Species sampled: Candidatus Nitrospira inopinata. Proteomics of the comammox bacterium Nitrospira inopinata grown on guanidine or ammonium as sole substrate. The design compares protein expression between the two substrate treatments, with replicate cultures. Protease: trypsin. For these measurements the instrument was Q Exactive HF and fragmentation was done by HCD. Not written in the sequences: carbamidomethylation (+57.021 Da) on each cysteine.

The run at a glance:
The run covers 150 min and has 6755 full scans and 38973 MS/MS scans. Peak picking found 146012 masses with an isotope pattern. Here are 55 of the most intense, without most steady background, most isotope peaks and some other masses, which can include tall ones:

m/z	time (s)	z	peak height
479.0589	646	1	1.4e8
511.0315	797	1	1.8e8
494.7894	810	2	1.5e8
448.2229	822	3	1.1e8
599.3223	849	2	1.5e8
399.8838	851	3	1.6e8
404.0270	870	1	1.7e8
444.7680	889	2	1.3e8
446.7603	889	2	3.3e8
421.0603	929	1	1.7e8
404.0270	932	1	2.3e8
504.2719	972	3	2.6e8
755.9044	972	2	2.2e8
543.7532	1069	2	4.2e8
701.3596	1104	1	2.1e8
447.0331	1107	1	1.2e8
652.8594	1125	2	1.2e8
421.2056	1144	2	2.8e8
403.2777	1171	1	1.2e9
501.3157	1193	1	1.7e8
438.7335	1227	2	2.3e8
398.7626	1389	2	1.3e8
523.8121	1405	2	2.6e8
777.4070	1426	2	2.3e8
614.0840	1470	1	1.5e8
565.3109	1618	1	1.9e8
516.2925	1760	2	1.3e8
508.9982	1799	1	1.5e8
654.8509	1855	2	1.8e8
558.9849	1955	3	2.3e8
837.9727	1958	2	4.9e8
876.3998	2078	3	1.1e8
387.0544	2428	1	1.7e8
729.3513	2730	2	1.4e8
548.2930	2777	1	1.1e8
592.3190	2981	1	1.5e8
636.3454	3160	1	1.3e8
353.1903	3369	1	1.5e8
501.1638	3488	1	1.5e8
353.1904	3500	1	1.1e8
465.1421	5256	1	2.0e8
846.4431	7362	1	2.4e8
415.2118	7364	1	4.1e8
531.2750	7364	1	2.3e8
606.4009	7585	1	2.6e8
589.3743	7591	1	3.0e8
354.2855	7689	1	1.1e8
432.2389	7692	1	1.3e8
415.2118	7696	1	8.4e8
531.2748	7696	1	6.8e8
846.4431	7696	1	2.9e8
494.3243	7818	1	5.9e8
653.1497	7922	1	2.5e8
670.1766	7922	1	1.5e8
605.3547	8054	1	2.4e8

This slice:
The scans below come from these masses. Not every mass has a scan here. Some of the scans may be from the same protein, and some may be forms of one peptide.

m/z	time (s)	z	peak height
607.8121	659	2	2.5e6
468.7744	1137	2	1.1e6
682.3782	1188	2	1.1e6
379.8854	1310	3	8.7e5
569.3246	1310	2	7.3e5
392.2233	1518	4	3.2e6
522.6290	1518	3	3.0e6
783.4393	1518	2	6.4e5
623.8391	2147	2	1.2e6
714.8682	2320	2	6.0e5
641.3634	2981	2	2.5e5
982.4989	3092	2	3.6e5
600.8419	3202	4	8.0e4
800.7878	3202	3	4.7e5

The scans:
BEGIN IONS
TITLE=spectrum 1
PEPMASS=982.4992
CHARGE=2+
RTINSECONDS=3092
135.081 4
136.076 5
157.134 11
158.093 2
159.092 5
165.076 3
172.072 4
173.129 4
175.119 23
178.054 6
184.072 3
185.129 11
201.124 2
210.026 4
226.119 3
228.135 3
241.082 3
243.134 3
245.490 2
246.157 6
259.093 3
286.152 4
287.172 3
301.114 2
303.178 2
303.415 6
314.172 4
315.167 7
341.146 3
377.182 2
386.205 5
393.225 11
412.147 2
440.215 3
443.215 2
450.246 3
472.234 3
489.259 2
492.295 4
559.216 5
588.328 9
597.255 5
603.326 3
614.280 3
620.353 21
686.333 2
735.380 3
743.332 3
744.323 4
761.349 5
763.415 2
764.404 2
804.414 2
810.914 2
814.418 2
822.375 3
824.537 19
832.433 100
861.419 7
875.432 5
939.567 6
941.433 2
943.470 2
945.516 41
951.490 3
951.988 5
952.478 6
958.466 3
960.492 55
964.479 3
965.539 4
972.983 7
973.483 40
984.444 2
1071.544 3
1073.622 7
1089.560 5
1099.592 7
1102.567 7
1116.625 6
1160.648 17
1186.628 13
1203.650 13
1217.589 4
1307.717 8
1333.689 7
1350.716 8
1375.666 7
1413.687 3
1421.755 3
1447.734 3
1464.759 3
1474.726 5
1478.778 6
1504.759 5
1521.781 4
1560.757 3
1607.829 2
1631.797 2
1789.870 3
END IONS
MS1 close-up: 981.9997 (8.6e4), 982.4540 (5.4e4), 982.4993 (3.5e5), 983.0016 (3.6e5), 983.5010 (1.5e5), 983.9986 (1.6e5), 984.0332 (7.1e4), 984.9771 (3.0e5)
Fragment annotation: {"157.134": "a2", "158.093": "y1-NH3", "172.072": "internal GN", "175.119": "y1", "185.129": "b2", "228.135": "internal QV", "241.082": "internal EE-H2O", "243.134": "internal LE", "246.157": "y2", "259.093": "internal EE", "301.114": "internal EGN", "314.172": "b3", "341.146": "internal PDQ", "393.225": "y3", "440.215": "internal PDQV", "443.215": "b4", "492.295": "y4", "597.255": "b6-NH3", "603.326": "y5-NH3", "614.280": "b6", "620.353": "y5", "735.380": "y6", "743.332": "b7-H2O", "744.323": "b7-NH3", "761.349": "b7", "814.418": "y7-H2O", "832.433": "y7", "945.516": "y8", "1099.592": "y9-NH3", "1116.625": "y9", "1186.628": "y10-NH3", "1203.650": "y10", "1333.689": "y11-NH3", "1350.716": "y11", "1447.734": "y12-NH3", "1464.759": "y12", "1504.759": "y13-NH3", "1521.781": "y13", "1789.870": "b16"}
Potential peptides:
1. ALEEGNFSK[+43.0058]LPDQVFAR: good
From: Putative membrane protein (NITINOP_1957, A0A0S4KR61, Candidatus Nitrospira)

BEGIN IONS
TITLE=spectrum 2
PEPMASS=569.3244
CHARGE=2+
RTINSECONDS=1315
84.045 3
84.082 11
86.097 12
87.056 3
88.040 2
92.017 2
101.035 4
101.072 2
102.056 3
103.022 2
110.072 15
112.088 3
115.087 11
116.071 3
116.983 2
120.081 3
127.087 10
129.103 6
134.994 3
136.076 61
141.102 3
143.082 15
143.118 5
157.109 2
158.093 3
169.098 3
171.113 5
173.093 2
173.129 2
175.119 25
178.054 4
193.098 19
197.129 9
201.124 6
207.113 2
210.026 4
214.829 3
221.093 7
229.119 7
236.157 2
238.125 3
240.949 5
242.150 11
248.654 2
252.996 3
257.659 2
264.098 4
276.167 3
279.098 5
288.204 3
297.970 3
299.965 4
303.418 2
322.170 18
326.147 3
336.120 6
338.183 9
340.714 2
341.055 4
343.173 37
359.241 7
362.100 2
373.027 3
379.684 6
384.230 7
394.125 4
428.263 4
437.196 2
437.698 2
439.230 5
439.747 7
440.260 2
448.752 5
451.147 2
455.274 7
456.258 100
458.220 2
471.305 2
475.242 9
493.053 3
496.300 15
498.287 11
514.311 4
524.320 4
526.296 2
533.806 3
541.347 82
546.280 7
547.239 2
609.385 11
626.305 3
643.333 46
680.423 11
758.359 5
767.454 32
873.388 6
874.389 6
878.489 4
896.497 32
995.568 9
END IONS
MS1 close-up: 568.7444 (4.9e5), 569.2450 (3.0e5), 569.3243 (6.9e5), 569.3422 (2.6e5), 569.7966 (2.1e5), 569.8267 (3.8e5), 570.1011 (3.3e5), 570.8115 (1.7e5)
Fragment annotation: {"84.045": "imm. E-H2O", "86.097": "imm. L/I", "102.056": "imm. E", "110.072": "imm. H", "112.088": "imm. R-NH3", "115.087": "a2", "143.082": "b2", "157.109": "y1-H2O", "158.093": "y1-NH3", "175.119": "y1", "242.150": "b3", "288.204": "y2", "340.714": "y6²⁺", "359.241": "y3", "384.230": "y7²⁺", "439.747": "y8-H2O²⁺", "448.752": "y8²⁺", "496.300": "y4", "498.287": "y9²⁺", "533.806": "y10²⁺", "609.385": "y5", "680.423": "y6", "767.454": "y7", "878.489": "y8-H2O", "896.497": "y8", "995.568": "y9"}
Potential peptides:
1. AAVESALHAIR: firm
From: Enoyl-CoA hydratase-isomerase (paaF, A0A0S4KRS3, Candidatus Nitrospira)

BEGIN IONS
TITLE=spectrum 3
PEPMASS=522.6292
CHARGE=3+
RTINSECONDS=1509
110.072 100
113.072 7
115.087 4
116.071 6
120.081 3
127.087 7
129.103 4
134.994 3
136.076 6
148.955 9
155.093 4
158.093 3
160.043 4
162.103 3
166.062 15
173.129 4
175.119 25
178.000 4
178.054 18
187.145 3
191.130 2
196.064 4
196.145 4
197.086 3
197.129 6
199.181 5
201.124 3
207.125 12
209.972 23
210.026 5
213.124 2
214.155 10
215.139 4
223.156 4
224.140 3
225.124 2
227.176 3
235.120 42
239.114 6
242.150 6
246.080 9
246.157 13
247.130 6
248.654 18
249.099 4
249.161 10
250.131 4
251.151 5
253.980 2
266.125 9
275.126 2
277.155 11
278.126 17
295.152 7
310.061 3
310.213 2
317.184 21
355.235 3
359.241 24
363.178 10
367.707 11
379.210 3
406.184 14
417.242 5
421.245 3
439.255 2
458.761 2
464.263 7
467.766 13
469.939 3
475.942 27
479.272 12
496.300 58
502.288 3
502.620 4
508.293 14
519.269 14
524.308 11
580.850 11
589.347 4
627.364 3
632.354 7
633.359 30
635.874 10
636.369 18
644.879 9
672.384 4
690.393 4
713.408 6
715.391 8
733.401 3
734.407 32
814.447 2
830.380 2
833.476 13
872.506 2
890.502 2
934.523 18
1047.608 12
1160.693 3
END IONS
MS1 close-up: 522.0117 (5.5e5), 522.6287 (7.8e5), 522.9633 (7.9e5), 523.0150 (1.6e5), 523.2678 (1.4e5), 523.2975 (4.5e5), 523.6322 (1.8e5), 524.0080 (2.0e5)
Fragment annotation: {"110.072": "imm. H", "113.072": "a1", "158.093": "y1-NH3", "173.129": "internal TV-CO", "175.119": "y1", "187.145": "internal LT-CO", "197.129": "internal LT-H2O", "199.181": "internal LL-CO", "201.124": "internal TV", "214.155": "internal QL-CO", "215.139": "internal LT", "223.156": "internal HI-CO", "227.176": "internal LL", "239.114": "internal TH", "242.150": "internal QL", "246.157": "y2", "247.130": "internal HH-CO", "248.654": "y4²⁺", "250.131": "a2", "251.151": "internal HI", "266.125": "internal HQ", "275.126": "internal HH", "278.126": "b2", "317.184": "y5²⁺", "355.235": "internal QLL", "359.241": "y3", "367.707": "y6²⁺", "379.210": "internal HQL", "406.184": "b3", "417.242": "y7²⁺", "458.761": "y8-H2O²⁺", "467.766": "y8²⁺", "475.942": "y12³⁺", "479.272": "y4-NH3", "496.300": "y4", "519.269": "b4", "524.308": "y9²⁺", "580.850": "y10²⁺", "632.354": "b5", "633.359": "y5", "635.874": "y11-H2O²⁺", "636.369": "y11-NH3²⁺", "644.879": "y11²⁺", "713.408": "y12²⁺", "715.391": "b6-H2O", "733.401": "b6", "734.407": "y6", "833.476": "y7", "934.523": "y8", "1047.608": "y9", "1160.693": "y10"}
Potential peptides:
1. [+43.0058]-PHQLLTVTHHIAR: good
From: Enoyl-CoA hydratase-isomerase (paaF, A0A0S4KRS3, Candidatus Nitrospira)

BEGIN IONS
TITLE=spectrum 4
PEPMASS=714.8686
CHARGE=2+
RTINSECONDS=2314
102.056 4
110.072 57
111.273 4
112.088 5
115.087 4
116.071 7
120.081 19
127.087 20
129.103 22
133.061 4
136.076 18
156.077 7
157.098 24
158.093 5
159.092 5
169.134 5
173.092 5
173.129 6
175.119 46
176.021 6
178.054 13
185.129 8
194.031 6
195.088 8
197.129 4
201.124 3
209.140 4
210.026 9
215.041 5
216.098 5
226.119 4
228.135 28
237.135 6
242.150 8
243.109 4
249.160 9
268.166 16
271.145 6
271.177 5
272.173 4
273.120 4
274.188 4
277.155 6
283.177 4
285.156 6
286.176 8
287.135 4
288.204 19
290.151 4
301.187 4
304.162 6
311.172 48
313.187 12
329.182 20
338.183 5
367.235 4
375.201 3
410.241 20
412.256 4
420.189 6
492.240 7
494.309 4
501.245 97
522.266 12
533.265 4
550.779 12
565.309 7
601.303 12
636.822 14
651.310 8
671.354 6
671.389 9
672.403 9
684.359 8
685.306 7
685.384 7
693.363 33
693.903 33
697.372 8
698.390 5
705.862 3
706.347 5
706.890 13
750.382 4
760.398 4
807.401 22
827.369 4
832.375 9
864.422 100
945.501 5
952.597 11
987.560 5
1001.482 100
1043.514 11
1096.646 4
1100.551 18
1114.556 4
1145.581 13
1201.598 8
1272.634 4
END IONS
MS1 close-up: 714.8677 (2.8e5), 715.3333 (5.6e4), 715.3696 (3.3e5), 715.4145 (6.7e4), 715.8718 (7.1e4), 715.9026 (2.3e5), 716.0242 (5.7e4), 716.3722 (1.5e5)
Fragment annotation: {"102.056": "imm. E", "110.072": "imm. H", "112.088": "imm. R-NH3", "120.081": "imm. F", "129.103": "a1", "157.098": "b1", "158.093": "y1-NH3", "173.092": "internal AT", "173.129": "internal TV-CO", "175.119": "y1", "195.088": "internal HG", "201.124": "internal TV", "209.140": "internal VH-CO", "228.135": "b2", "237.135": "internal VH", "287.135": "y2-NH3", "301.187": "a3", "304.162": "y2", "311.172": "b3-H2O", "329.182": "b3", "338.183": "internal TVH", "375.201": "y3", "410.241": "b4-H2O", "492.240": "y9-H2O²⁺", "501.245": "y9²⁺", "522.266": "y4", "550.779": "y10²⁺", "565.309": "b5", "601.303": "y11²⁺", "636.822": "y12²⁺", "651.310": "y5", "705.862": "precursor-H2O²⁺", "706.347": "precursor-NH3²⁺", "750.382": "y6", "807.401": "y7", "864.422": "y8", "1001.482": "y9", "1100.551": "y10", "1201.598": "y11", "1272.634": "y12"}
Potential peptides:
1. [+43.0058]-LATVHGGVEFAER: good
From: Enoyl-CoA hydratase-isomerase (paaF, A0A0S4KRS3, Candidatus Nitrospira)

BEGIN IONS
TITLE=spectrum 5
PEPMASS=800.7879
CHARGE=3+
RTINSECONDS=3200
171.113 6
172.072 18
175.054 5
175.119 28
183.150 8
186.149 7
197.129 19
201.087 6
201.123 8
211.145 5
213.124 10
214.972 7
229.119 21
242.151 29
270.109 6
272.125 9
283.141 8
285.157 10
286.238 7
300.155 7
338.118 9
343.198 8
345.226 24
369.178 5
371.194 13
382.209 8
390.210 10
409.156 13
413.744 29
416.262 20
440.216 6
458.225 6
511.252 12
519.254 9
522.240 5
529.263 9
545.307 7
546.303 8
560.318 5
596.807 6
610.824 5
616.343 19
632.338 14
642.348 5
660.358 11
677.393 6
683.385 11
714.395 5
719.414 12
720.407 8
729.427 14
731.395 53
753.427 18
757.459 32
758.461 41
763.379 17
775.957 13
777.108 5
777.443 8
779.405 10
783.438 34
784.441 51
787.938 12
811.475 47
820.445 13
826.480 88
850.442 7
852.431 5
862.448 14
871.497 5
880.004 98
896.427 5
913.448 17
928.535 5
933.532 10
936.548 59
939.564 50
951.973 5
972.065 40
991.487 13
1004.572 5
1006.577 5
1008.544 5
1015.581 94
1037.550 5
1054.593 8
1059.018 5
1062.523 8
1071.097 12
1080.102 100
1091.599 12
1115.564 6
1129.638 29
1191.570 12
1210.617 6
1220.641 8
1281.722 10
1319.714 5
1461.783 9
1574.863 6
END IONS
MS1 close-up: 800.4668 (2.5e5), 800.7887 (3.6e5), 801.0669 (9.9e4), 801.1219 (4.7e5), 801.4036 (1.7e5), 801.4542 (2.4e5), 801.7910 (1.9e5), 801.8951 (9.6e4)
Compared with scan 2, this peptide measures about 1262.71 Da heavier. The peaks in common include that scan's b3 and y1. Moved by the same mass, divided by the ion's charge: that scan's y6²⁺ to 972.065 (y19²⁺ here), y7²⁺ to 1015.581 (y20²⁺ here), y8²⁺ to 1080.102 (y21²⁺ here), y9²⁺ to 1129.638 (y22²⁺ here).
Fragment annotation: {"171.113": "internal AV", "175.119": "y1", "183.150": "internal IP-CO", "201.087": "internal AE", "201.123": "internal VE-CO", "211.145": "internal IP", "229.119": "internal VE", "242.151": "b3", "300.155": "internal AVE", "343.198": "a4", "371.194": "b4", "390.210": "b8²⁺", "413.744": "y8²⁺", "416.262": "y4", "440.216": "b5-H2O", "458.225": "b5", "511.252": "b6-H2O", "529.263": "b6", "545.307": "y5", "560.318": "b11²⁺", "616.343": "y6", "642.348": "b7", "719.414": "y14²⁺", "720.407": "y21³⁺", "729.427": "y7", "731.395": "b15²⁺", "753.427": "y22³⁺", "775.957": "y15²⁺", "777.108": "y23³⁺", "777.443": "y23³⁺ isotope", "779.405": "b8", "787.938": "b16²⁺", "811.475": "y16²⁺", "826.480": "y8", "850.442": "b9", "871.497": "y17-NH3²⁺", "880.004": "y17²⁺", "936.548": "y18²⁺", "939.564": "y9", "972.065": "y19²⁺", "1006.577": "y20-H2O²⁺", "1015.581": "y20²⁺", "1054.593": "y10", "1071.097": "y21-H2O²⁺", "1080.102": "y21²⁺", "1129.638": "y22²⁺", "1281.722": "y13", "1461.783": "b15", "1574.863": "b16"}
Potential peptides:
1. AAVESALHAIRGGLDIPLAEGLAR: firm
From: Enoyl-CoA hydratase-isomerase (paaF, A0A0S4KRS3, Candidatus Nitrospira)

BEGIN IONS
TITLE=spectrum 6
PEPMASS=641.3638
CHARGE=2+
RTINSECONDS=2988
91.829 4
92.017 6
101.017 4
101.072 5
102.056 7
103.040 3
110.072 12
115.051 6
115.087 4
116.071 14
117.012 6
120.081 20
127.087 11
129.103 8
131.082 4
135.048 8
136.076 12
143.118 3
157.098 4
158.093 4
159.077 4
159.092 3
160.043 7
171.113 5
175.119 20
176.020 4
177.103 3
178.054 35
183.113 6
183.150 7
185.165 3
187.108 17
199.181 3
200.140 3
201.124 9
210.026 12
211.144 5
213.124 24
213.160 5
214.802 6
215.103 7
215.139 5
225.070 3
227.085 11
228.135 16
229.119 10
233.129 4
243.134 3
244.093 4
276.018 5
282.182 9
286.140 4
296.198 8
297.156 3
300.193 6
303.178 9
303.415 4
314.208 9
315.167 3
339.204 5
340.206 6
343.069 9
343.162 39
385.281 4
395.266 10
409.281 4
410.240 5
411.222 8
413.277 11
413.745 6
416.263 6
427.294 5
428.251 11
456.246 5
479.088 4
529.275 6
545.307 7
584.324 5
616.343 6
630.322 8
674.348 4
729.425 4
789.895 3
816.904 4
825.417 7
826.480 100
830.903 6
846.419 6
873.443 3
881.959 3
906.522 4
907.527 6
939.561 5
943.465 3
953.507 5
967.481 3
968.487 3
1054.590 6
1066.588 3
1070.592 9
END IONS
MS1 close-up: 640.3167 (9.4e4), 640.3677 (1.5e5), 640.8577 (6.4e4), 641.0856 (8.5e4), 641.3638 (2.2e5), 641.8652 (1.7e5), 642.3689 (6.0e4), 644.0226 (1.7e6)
Against scan 5, this peptide measures about 1118.63 Da lighter. The peaks in common include that scan's y4, y5, y6, y7, y8, y8²⁺, y9 and y10. Shifted by that mass: scan 5's b15 to 343.162 (b4 here).
Fragment annotation: {"102.056": "imm. E", "115.051": "b2", "158.093": "y1-NH3", "175.119": "y1", "200.140": "a3", "228.135": "b3", "282.182": "internal PLA", "286.140": "internal GLD", "315.167": "a4", "343.162": "b4", "395.266": "internal IPLA", "411.222": "internal PLAE", "413.745": "y8²⁺", "416.263": "y4", "428.251": "a5", "456.246": "b5", "545.307": "y5", "616.343": "y6", "729.425": "y7", "826.480": "y8", "939.561": "y9", "1054.590": "y10"}
Potential peptides:
1. GGLDIPLAEGLAR: firm
From: Enoyl-CoA hydratase-isomerase (paaF, A0A0S4KRS3, Candidatus Nitrospira)

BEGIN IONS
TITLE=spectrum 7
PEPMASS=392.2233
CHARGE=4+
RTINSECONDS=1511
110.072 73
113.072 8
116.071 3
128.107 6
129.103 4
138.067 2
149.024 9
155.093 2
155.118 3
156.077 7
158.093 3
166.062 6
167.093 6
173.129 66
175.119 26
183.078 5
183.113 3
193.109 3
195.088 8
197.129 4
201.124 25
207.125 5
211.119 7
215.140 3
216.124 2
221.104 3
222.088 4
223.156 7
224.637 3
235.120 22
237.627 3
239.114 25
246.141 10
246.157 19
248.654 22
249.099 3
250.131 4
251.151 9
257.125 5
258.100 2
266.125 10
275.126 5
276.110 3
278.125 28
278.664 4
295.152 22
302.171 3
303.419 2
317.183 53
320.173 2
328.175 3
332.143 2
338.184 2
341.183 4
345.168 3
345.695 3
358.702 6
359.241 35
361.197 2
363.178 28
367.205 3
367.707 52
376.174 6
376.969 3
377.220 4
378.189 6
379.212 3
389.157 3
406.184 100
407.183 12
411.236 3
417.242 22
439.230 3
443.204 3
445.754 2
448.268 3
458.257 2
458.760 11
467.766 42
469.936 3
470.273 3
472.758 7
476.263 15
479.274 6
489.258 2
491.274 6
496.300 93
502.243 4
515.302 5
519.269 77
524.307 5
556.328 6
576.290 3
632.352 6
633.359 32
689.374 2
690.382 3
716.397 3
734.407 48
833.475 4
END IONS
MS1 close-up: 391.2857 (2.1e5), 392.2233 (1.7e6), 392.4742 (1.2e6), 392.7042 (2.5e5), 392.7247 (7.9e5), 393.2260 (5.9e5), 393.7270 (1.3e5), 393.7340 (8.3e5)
Same neutral mass as scan 3, in a different charge state and at about the same time. The peaks in common include that scan's y5, y5²⁺, y6, y6²⁺, y7, y7²⁺, y8²⁺ and y9²⁺.
Fragment annotation: {"110.072": "imm. H", "113.072": "a1", "158.093": "y1-NH3", "173.129": "internal TV-CO", "175.119": "y1", "183.113": "internal TV-H2O", "197.129": "internal LT-H2O", "201.124": "internal TV", "211.119": "internal TH-CO", "215.140": "internal LT", "221.104": "internal TH-H2O", "223.156": "internal HI-CO", "239.114": "internal TH", "246.157": "y2", "248.654": "y4²⁺", "250.131": "a2", "251.151": "internal HI", "266.125": "internal HQ", "275.126": "internal HH", "278.125": "b2", "302.171": "internal TVT", "317.183": "y5²⁺", "320.173": "internal VTH-H2O", "338.184": "internal VTH", "358.702": "y6-H2O²⁺", "359.241": "y3", "367.205": "b6²⁺", "367.707": "y6²⁺", "376.174": "internal THH", "378.189": "a3", "379.212": "internal HQL", "389.157": "b3-NH3", "406.184": "b3", "417.242": "y7²⁺", "439.230": "internal TVTH", "458.257": "b8-H2O²⁺", "458.760": "y8-H2O²⁺", "467.766": "y8²⁺", "479.274": "y4-NH3", "489.258": "internal THHI", "491.274": "a4", "496.300": "y4", "502.243": "b4-NH3", "515.302": "y9-H2O²⁺", "519.269": "b4", "524.307": "y9²⁺", "632.352": "b5", "633.359": "y5", "716.397": "y6-H2O", "734.407": "y6", "833.475": "y7"}
Potential peptides:
1. [+43.0058]-PHQLLTVTHHIAR: good
From: Enoyl-CoA hydratase-isomerase (paaF, A0A0S4KRS3, Candidatus Nitrospira)

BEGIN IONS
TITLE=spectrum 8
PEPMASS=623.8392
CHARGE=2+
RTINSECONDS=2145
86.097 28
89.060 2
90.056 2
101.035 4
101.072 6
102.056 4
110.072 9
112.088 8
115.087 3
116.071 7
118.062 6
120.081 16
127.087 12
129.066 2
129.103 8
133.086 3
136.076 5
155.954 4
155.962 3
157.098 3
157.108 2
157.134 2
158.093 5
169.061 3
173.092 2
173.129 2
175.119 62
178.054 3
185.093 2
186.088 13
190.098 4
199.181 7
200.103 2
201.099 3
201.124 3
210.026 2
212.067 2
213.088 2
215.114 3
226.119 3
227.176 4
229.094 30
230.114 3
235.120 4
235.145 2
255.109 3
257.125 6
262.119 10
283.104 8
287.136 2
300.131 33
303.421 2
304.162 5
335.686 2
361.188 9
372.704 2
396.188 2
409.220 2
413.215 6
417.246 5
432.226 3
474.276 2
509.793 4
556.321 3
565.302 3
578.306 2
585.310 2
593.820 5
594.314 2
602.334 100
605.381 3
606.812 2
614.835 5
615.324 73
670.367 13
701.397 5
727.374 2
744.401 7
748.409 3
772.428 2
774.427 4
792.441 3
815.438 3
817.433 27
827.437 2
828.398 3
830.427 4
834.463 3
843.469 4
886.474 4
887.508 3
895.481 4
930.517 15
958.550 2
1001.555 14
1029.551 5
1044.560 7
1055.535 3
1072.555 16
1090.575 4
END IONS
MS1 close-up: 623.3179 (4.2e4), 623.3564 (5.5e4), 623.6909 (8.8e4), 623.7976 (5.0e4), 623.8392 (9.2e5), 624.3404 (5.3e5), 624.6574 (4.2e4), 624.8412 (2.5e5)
Fragment annotation: {"86.097": "imm. L/I", "101.035": "b1", "101.072": "imm. Q", "102.056": "imm. E", "112.088": "imm. R-NH3", "120.081": "imm. F", "157.108": "y1-H2O", "158.093": "y1-NH3", "175.119": "y1", "200.103": "internal QA", "201.099": "a2", "212.067": "b2-NH3", "229.094": "b2", "262.119": "internal FN", "283.104": "b3-NH3", "287.136": "y2-NH3", "300.131": "b3", "304.162": "y2", "335.686": "y5-NH3²⁺", "396.188": "b4-NH3", "409.220": "y6-NH3²⁺", "413.215": "b4", "417.246": "y3", "474.276": "y7²⁺", "509.793": "y8²⁺", "556.321": "y4-NH3", "614.835": "precursor-H2O²⁺", "615.324": "precursor-NH3²⁺", "670.367": "y5-NH3", "817.433": "y6-NH3", "830.427": "b7", "834.463": "y6", "930.517": "y7-NH3", "1001.555": "y8-NH3", "1044.560": "a9", "1055.535": "b9-NH3", "1072.555": "b9"}
Potential peptides:
1. [+43.0058]-GQALFNRIER: good
From: Enoyl-CoA hydratase-isomerase (paaF, A0A0S4KRS3, Candidatus Nitrospira)

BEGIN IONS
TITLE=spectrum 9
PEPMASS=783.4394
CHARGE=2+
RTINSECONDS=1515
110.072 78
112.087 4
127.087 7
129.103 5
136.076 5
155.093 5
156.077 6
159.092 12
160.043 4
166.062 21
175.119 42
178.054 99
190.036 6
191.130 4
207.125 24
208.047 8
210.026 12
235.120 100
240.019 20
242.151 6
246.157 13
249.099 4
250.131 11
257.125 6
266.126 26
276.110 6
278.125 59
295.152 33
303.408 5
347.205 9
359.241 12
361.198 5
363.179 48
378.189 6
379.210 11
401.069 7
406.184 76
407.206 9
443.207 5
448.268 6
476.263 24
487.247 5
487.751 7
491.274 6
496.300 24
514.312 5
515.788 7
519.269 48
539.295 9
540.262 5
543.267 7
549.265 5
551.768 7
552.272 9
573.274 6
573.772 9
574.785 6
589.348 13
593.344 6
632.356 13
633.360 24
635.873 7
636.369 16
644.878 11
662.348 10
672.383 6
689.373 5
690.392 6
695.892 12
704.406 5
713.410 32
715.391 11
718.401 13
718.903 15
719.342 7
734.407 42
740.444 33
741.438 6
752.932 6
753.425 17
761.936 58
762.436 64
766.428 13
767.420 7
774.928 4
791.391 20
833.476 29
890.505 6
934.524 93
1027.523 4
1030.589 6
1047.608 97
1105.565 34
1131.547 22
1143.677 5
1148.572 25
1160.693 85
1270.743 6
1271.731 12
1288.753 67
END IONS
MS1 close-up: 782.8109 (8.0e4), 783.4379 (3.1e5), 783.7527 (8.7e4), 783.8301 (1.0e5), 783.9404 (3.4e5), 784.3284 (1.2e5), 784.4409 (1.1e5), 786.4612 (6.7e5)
Same neutral mass as scan 7, in a different charge state and at about the same time. The peaks in common include scan 7's b5, y1, y2, y3, y4, y5, y6 and y7.
Fragment annotation: {"110.072": "imm. H", "112.087": "imm. R-NH3", "175.119": "y1", "242.151": "internal QL", "246.157": "y2", "250.131": "a2", "266.126": "internal HQ", "278.125": "b2", "359.241": "y3", "378.189": "a3", "379.210": "internal HQL", "406.184": "b3", "491.274": "a4", "496.300": "y4", "519.269": "b4", "632.356": "b5", "633.360": "y5", "635.873": "y11-H2O²⁺", "636.369": "y11-NH3²⁺", "644.878": "y11²⁺", "704.406": "y12-H2O²⁺", "713.410": "y12²⁺", "715.391": "b6-H2O", "734.407": "y6", "774.928": "precursor-NH3²⁺", "833.476": "y7", "934.524": "y8", "1030.589": "y9-NH3", "1047.608": "y9", "1160.693": "y10", "1270.743": "y11-H2O", "1271.731": "y11-NH3", "1288.753": "y11"}
Potential peptides:
1. [+43.0058]-PHQLLTVTHHIAR: good
From: Enoyl-CoA hydratase-isomerase (paaF, A0A0S4KRS3, Candidatus Nitrospira)

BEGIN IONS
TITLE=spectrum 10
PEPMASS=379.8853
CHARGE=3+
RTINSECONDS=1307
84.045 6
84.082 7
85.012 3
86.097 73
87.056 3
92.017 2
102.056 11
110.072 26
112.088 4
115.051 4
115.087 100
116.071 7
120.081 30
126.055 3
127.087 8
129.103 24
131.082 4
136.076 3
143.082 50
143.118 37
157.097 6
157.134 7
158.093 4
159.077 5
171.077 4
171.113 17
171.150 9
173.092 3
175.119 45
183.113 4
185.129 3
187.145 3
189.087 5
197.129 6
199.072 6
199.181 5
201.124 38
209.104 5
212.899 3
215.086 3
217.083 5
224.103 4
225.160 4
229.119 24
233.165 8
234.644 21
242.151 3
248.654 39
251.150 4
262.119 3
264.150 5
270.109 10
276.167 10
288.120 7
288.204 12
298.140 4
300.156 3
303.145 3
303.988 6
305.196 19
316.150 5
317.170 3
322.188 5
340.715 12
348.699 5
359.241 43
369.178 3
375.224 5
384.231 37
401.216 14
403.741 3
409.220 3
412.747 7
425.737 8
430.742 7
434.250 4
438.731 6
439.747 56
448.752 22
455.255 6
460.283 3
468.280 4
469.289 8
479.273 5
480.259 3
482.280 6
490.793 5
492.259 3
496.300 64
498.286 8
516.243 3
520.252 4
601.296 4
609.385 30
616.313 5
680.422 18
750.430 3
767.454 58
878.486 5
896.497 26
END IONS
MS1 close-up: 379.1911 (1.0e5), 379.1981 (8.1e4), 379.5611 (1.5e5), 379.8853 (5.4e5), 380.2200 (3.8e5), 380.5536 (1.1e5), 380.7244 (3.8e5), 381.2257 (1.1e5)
Same neutral mass as scan 2, at another charge and at about the same time. The peaks in common include scan 2's y5, y6, y6²⁺, y7, y7²⁺, y8, y8²⁺ and y9²⁺.
Fragment annotation: {"84.045": "imm. E-H2O", "86.097": "imm. L/I", "102.056": "imm. E", "110.072": "imm. H", "112.088": "imm. R-NH3", "115.087": "a2", "131.082": "internal SA-CO", "143.082": "b2", "143.118": "internal AV-CO", "157.134": "internal AL-CO", "158.093": "y1-NH3", "159.077": "internal SA", "171.113": "internal AV", "175.119": "y1", "185.129": "internal AL", "189.087": "internal ES-CO", "199.072": "internal ES-H2O", "201.124": "internal VE-CO", "209.104": "internal HA", "217.083": "internal ES", "229.119": "internal VE", "242.151": "b3", "248.654": "y4²⁺", "251.150": "internal LH", "270.109": "internal ESA-H2O", "288.120": "internal ESA", "288.204": "y2", "298.140": "internal VES-H2O", "300.156": "internal AVE", "305.196": "y5²⁺", "316.150": "internal VES", "322.188": "internal ALH", "340.715": "y6²⁺", "359.241": "y3", "375.224": "y7-H2O²⁺", "384.231": "y7²⁺", "409.220": "internal SALH", "439.747": "y8-H2O²⁺", "448.752": "y8²⁺", "479.273": "y4-NH3", "496.300": "y4", "498.286": "y9²⁺", "609.385": "y5", "680.422": "y6", "750.430": "y7-NH3", "767.454": "y7", "878.486": "y8-H2O", "896.497": "y8"}
Potential peptides:
1. AAVESALHAIR: firm
From: Enoyl-CoA hydratase-isomerase (paaF, A0A0S4KRS3, Candidatus Nitrospira)

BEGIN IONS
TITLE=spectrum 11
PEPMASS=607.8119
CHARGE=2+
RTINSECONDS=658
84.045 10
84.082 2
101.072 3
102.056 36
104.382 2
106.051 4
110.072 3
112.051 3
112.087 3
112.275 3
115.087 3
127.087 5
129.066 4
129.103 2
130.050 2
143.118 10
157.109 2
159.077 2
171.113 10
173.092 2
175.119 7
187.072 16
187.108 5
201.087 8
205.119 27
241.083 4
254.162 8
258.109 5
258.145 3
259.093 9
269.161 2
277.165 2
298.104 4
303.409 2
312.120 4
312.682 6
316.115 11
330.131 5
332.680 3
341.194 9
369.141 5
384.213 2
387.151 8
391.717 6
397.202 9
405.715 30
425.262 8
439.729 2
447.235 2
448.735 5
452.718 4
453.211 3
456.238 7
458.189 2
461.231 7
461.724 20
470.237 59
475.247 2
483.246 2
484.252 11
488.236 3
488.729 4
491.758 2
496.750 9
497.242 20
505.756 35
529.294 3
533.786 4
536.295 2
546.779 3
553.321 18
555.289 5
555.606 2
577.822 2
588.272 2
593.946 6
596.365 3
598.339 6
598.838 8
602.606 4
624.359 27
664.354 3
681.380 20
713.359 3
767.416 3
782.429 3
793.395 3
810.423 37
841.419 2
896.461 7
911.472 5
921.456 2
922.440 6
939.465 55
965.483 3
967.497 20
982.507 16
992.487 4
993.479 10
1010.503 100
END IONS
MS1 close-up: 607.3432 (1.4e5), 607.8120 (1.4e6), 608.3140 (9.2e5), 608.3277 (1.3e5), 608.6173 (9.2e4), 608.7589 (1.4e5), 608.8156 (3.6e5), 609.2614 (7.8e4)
Fragment annotation: {"84.045": "imm. E-H2O", "101.072": "imm. Q", "102.056": "imm. E", "106.051": "y1", "112.087": "imm. R-NH3", "129.066": "internal AG", "143.118": "internal AV-CO", "159.077": "internal GE-CO", "171.113": "internal AV", "173.092": "internal EA-CO", "187.072": "internal GE", "187.108": "y2-H2O", "201.087": "internal EA", "205.119": "y2", "241.083": "internal EE-H2O", "254.162": "b2", "258.109": "internal AGE", "258.145": "y3-H2O", "259.093": "internal EE", "269.161": "internal PK[+43.0058]", "298.104": "internal GEE-H2O", "312.120": "internal EEA-H2O", "312.682": "b5²⁺", "316.115": "internal GEE", "330.131": "internal EEA", "332.680": "b6-NH3²⁺", "341.194": "b6²⁺", "387.151": "internal AGEE", "397.202": "b7-NH3²⁺", "405.715": "b7²⁺", "425.262": "b3", "461.231": "b8-H2O²⁺", "461.724": "b8-NH3²⁺", "470.237": "b8²⁺", "496.750": "b9-H2O²⁺", "497.242": "b9-NH3²⁺", "505.756": "b9²⁺", "536.295": "b4-NH3", "546.779": "b10-NH3²⁺", "553.321": "b4", "555.289": "b10²⁺", "596.365": "a5", "624.359": "b5", "664.354": "b6-NH3", "681.380": "b6", "782.429": "a7", "793.395": "b7-NH3", "810.423": "b7", "911.472": "a8", "921.456": "b8-H2O", "922.440": "b8-NH3", "939.465": "b8", "982.507": "a9", "992.487": "b9-H2O", "993.479": "b9-NH3", "1010.503": "b9"}
Potential peptides:
1. RPK[+43.0058]QAGEEAVS: good
From: Enoyl-CoA hydratase-isomerase (paaF, A0A0S4KRS3, Candidatus Nitrospira)

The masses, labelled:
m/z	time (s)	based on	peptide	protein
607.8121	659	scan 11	RPK[+43.0058]QAGEEAVS	paaF
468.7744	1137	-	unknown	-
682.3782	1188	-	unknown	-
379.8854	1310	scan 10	AAVESALHAIR	paaF
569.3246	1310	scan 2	AAVESALHAIR	paaF
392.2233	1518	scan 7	[+43.0058]-PHQLLTVTHHIAR	paaF
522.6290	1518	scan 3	[+43.0058]-PHQLLTVTHHIAR	paaF
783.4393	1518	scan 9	[+43.0058]-PHQLLTVTHHIAR	paaF
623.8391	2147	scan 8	[+43.0058]-GQALFNRIER	paaF
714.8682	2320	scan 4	[+43.0058]-LATVHGGVEFAER	paaF
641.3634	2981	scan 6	GGLDIPLAEGLAR	paaF
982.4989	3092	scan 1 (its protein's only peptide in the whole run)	ALEEGNFSK[+43.0058]LPDQVFAR	Putative membrane protein (A0A0S4KR61) (rests on one peptide)
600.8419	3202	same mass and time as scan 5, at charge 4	AAVESALHAIRGGLDIPLAEGLAR	paaF
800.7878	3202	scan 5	AAVESALHAIRGGLDIPLAEGLAR	paaF

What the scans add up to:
- Scans 2, 3, 4, 5, 6, 7, 8, 9, 10 and 11: 7 peptides of Enoyl-CoA hydratase-isomerase (paaF, A0A0S4KRS3, Candidatus Nitrospira). These scans cover residues 2-14, 70-92, 202-225 and 251-261 of its 261 residues.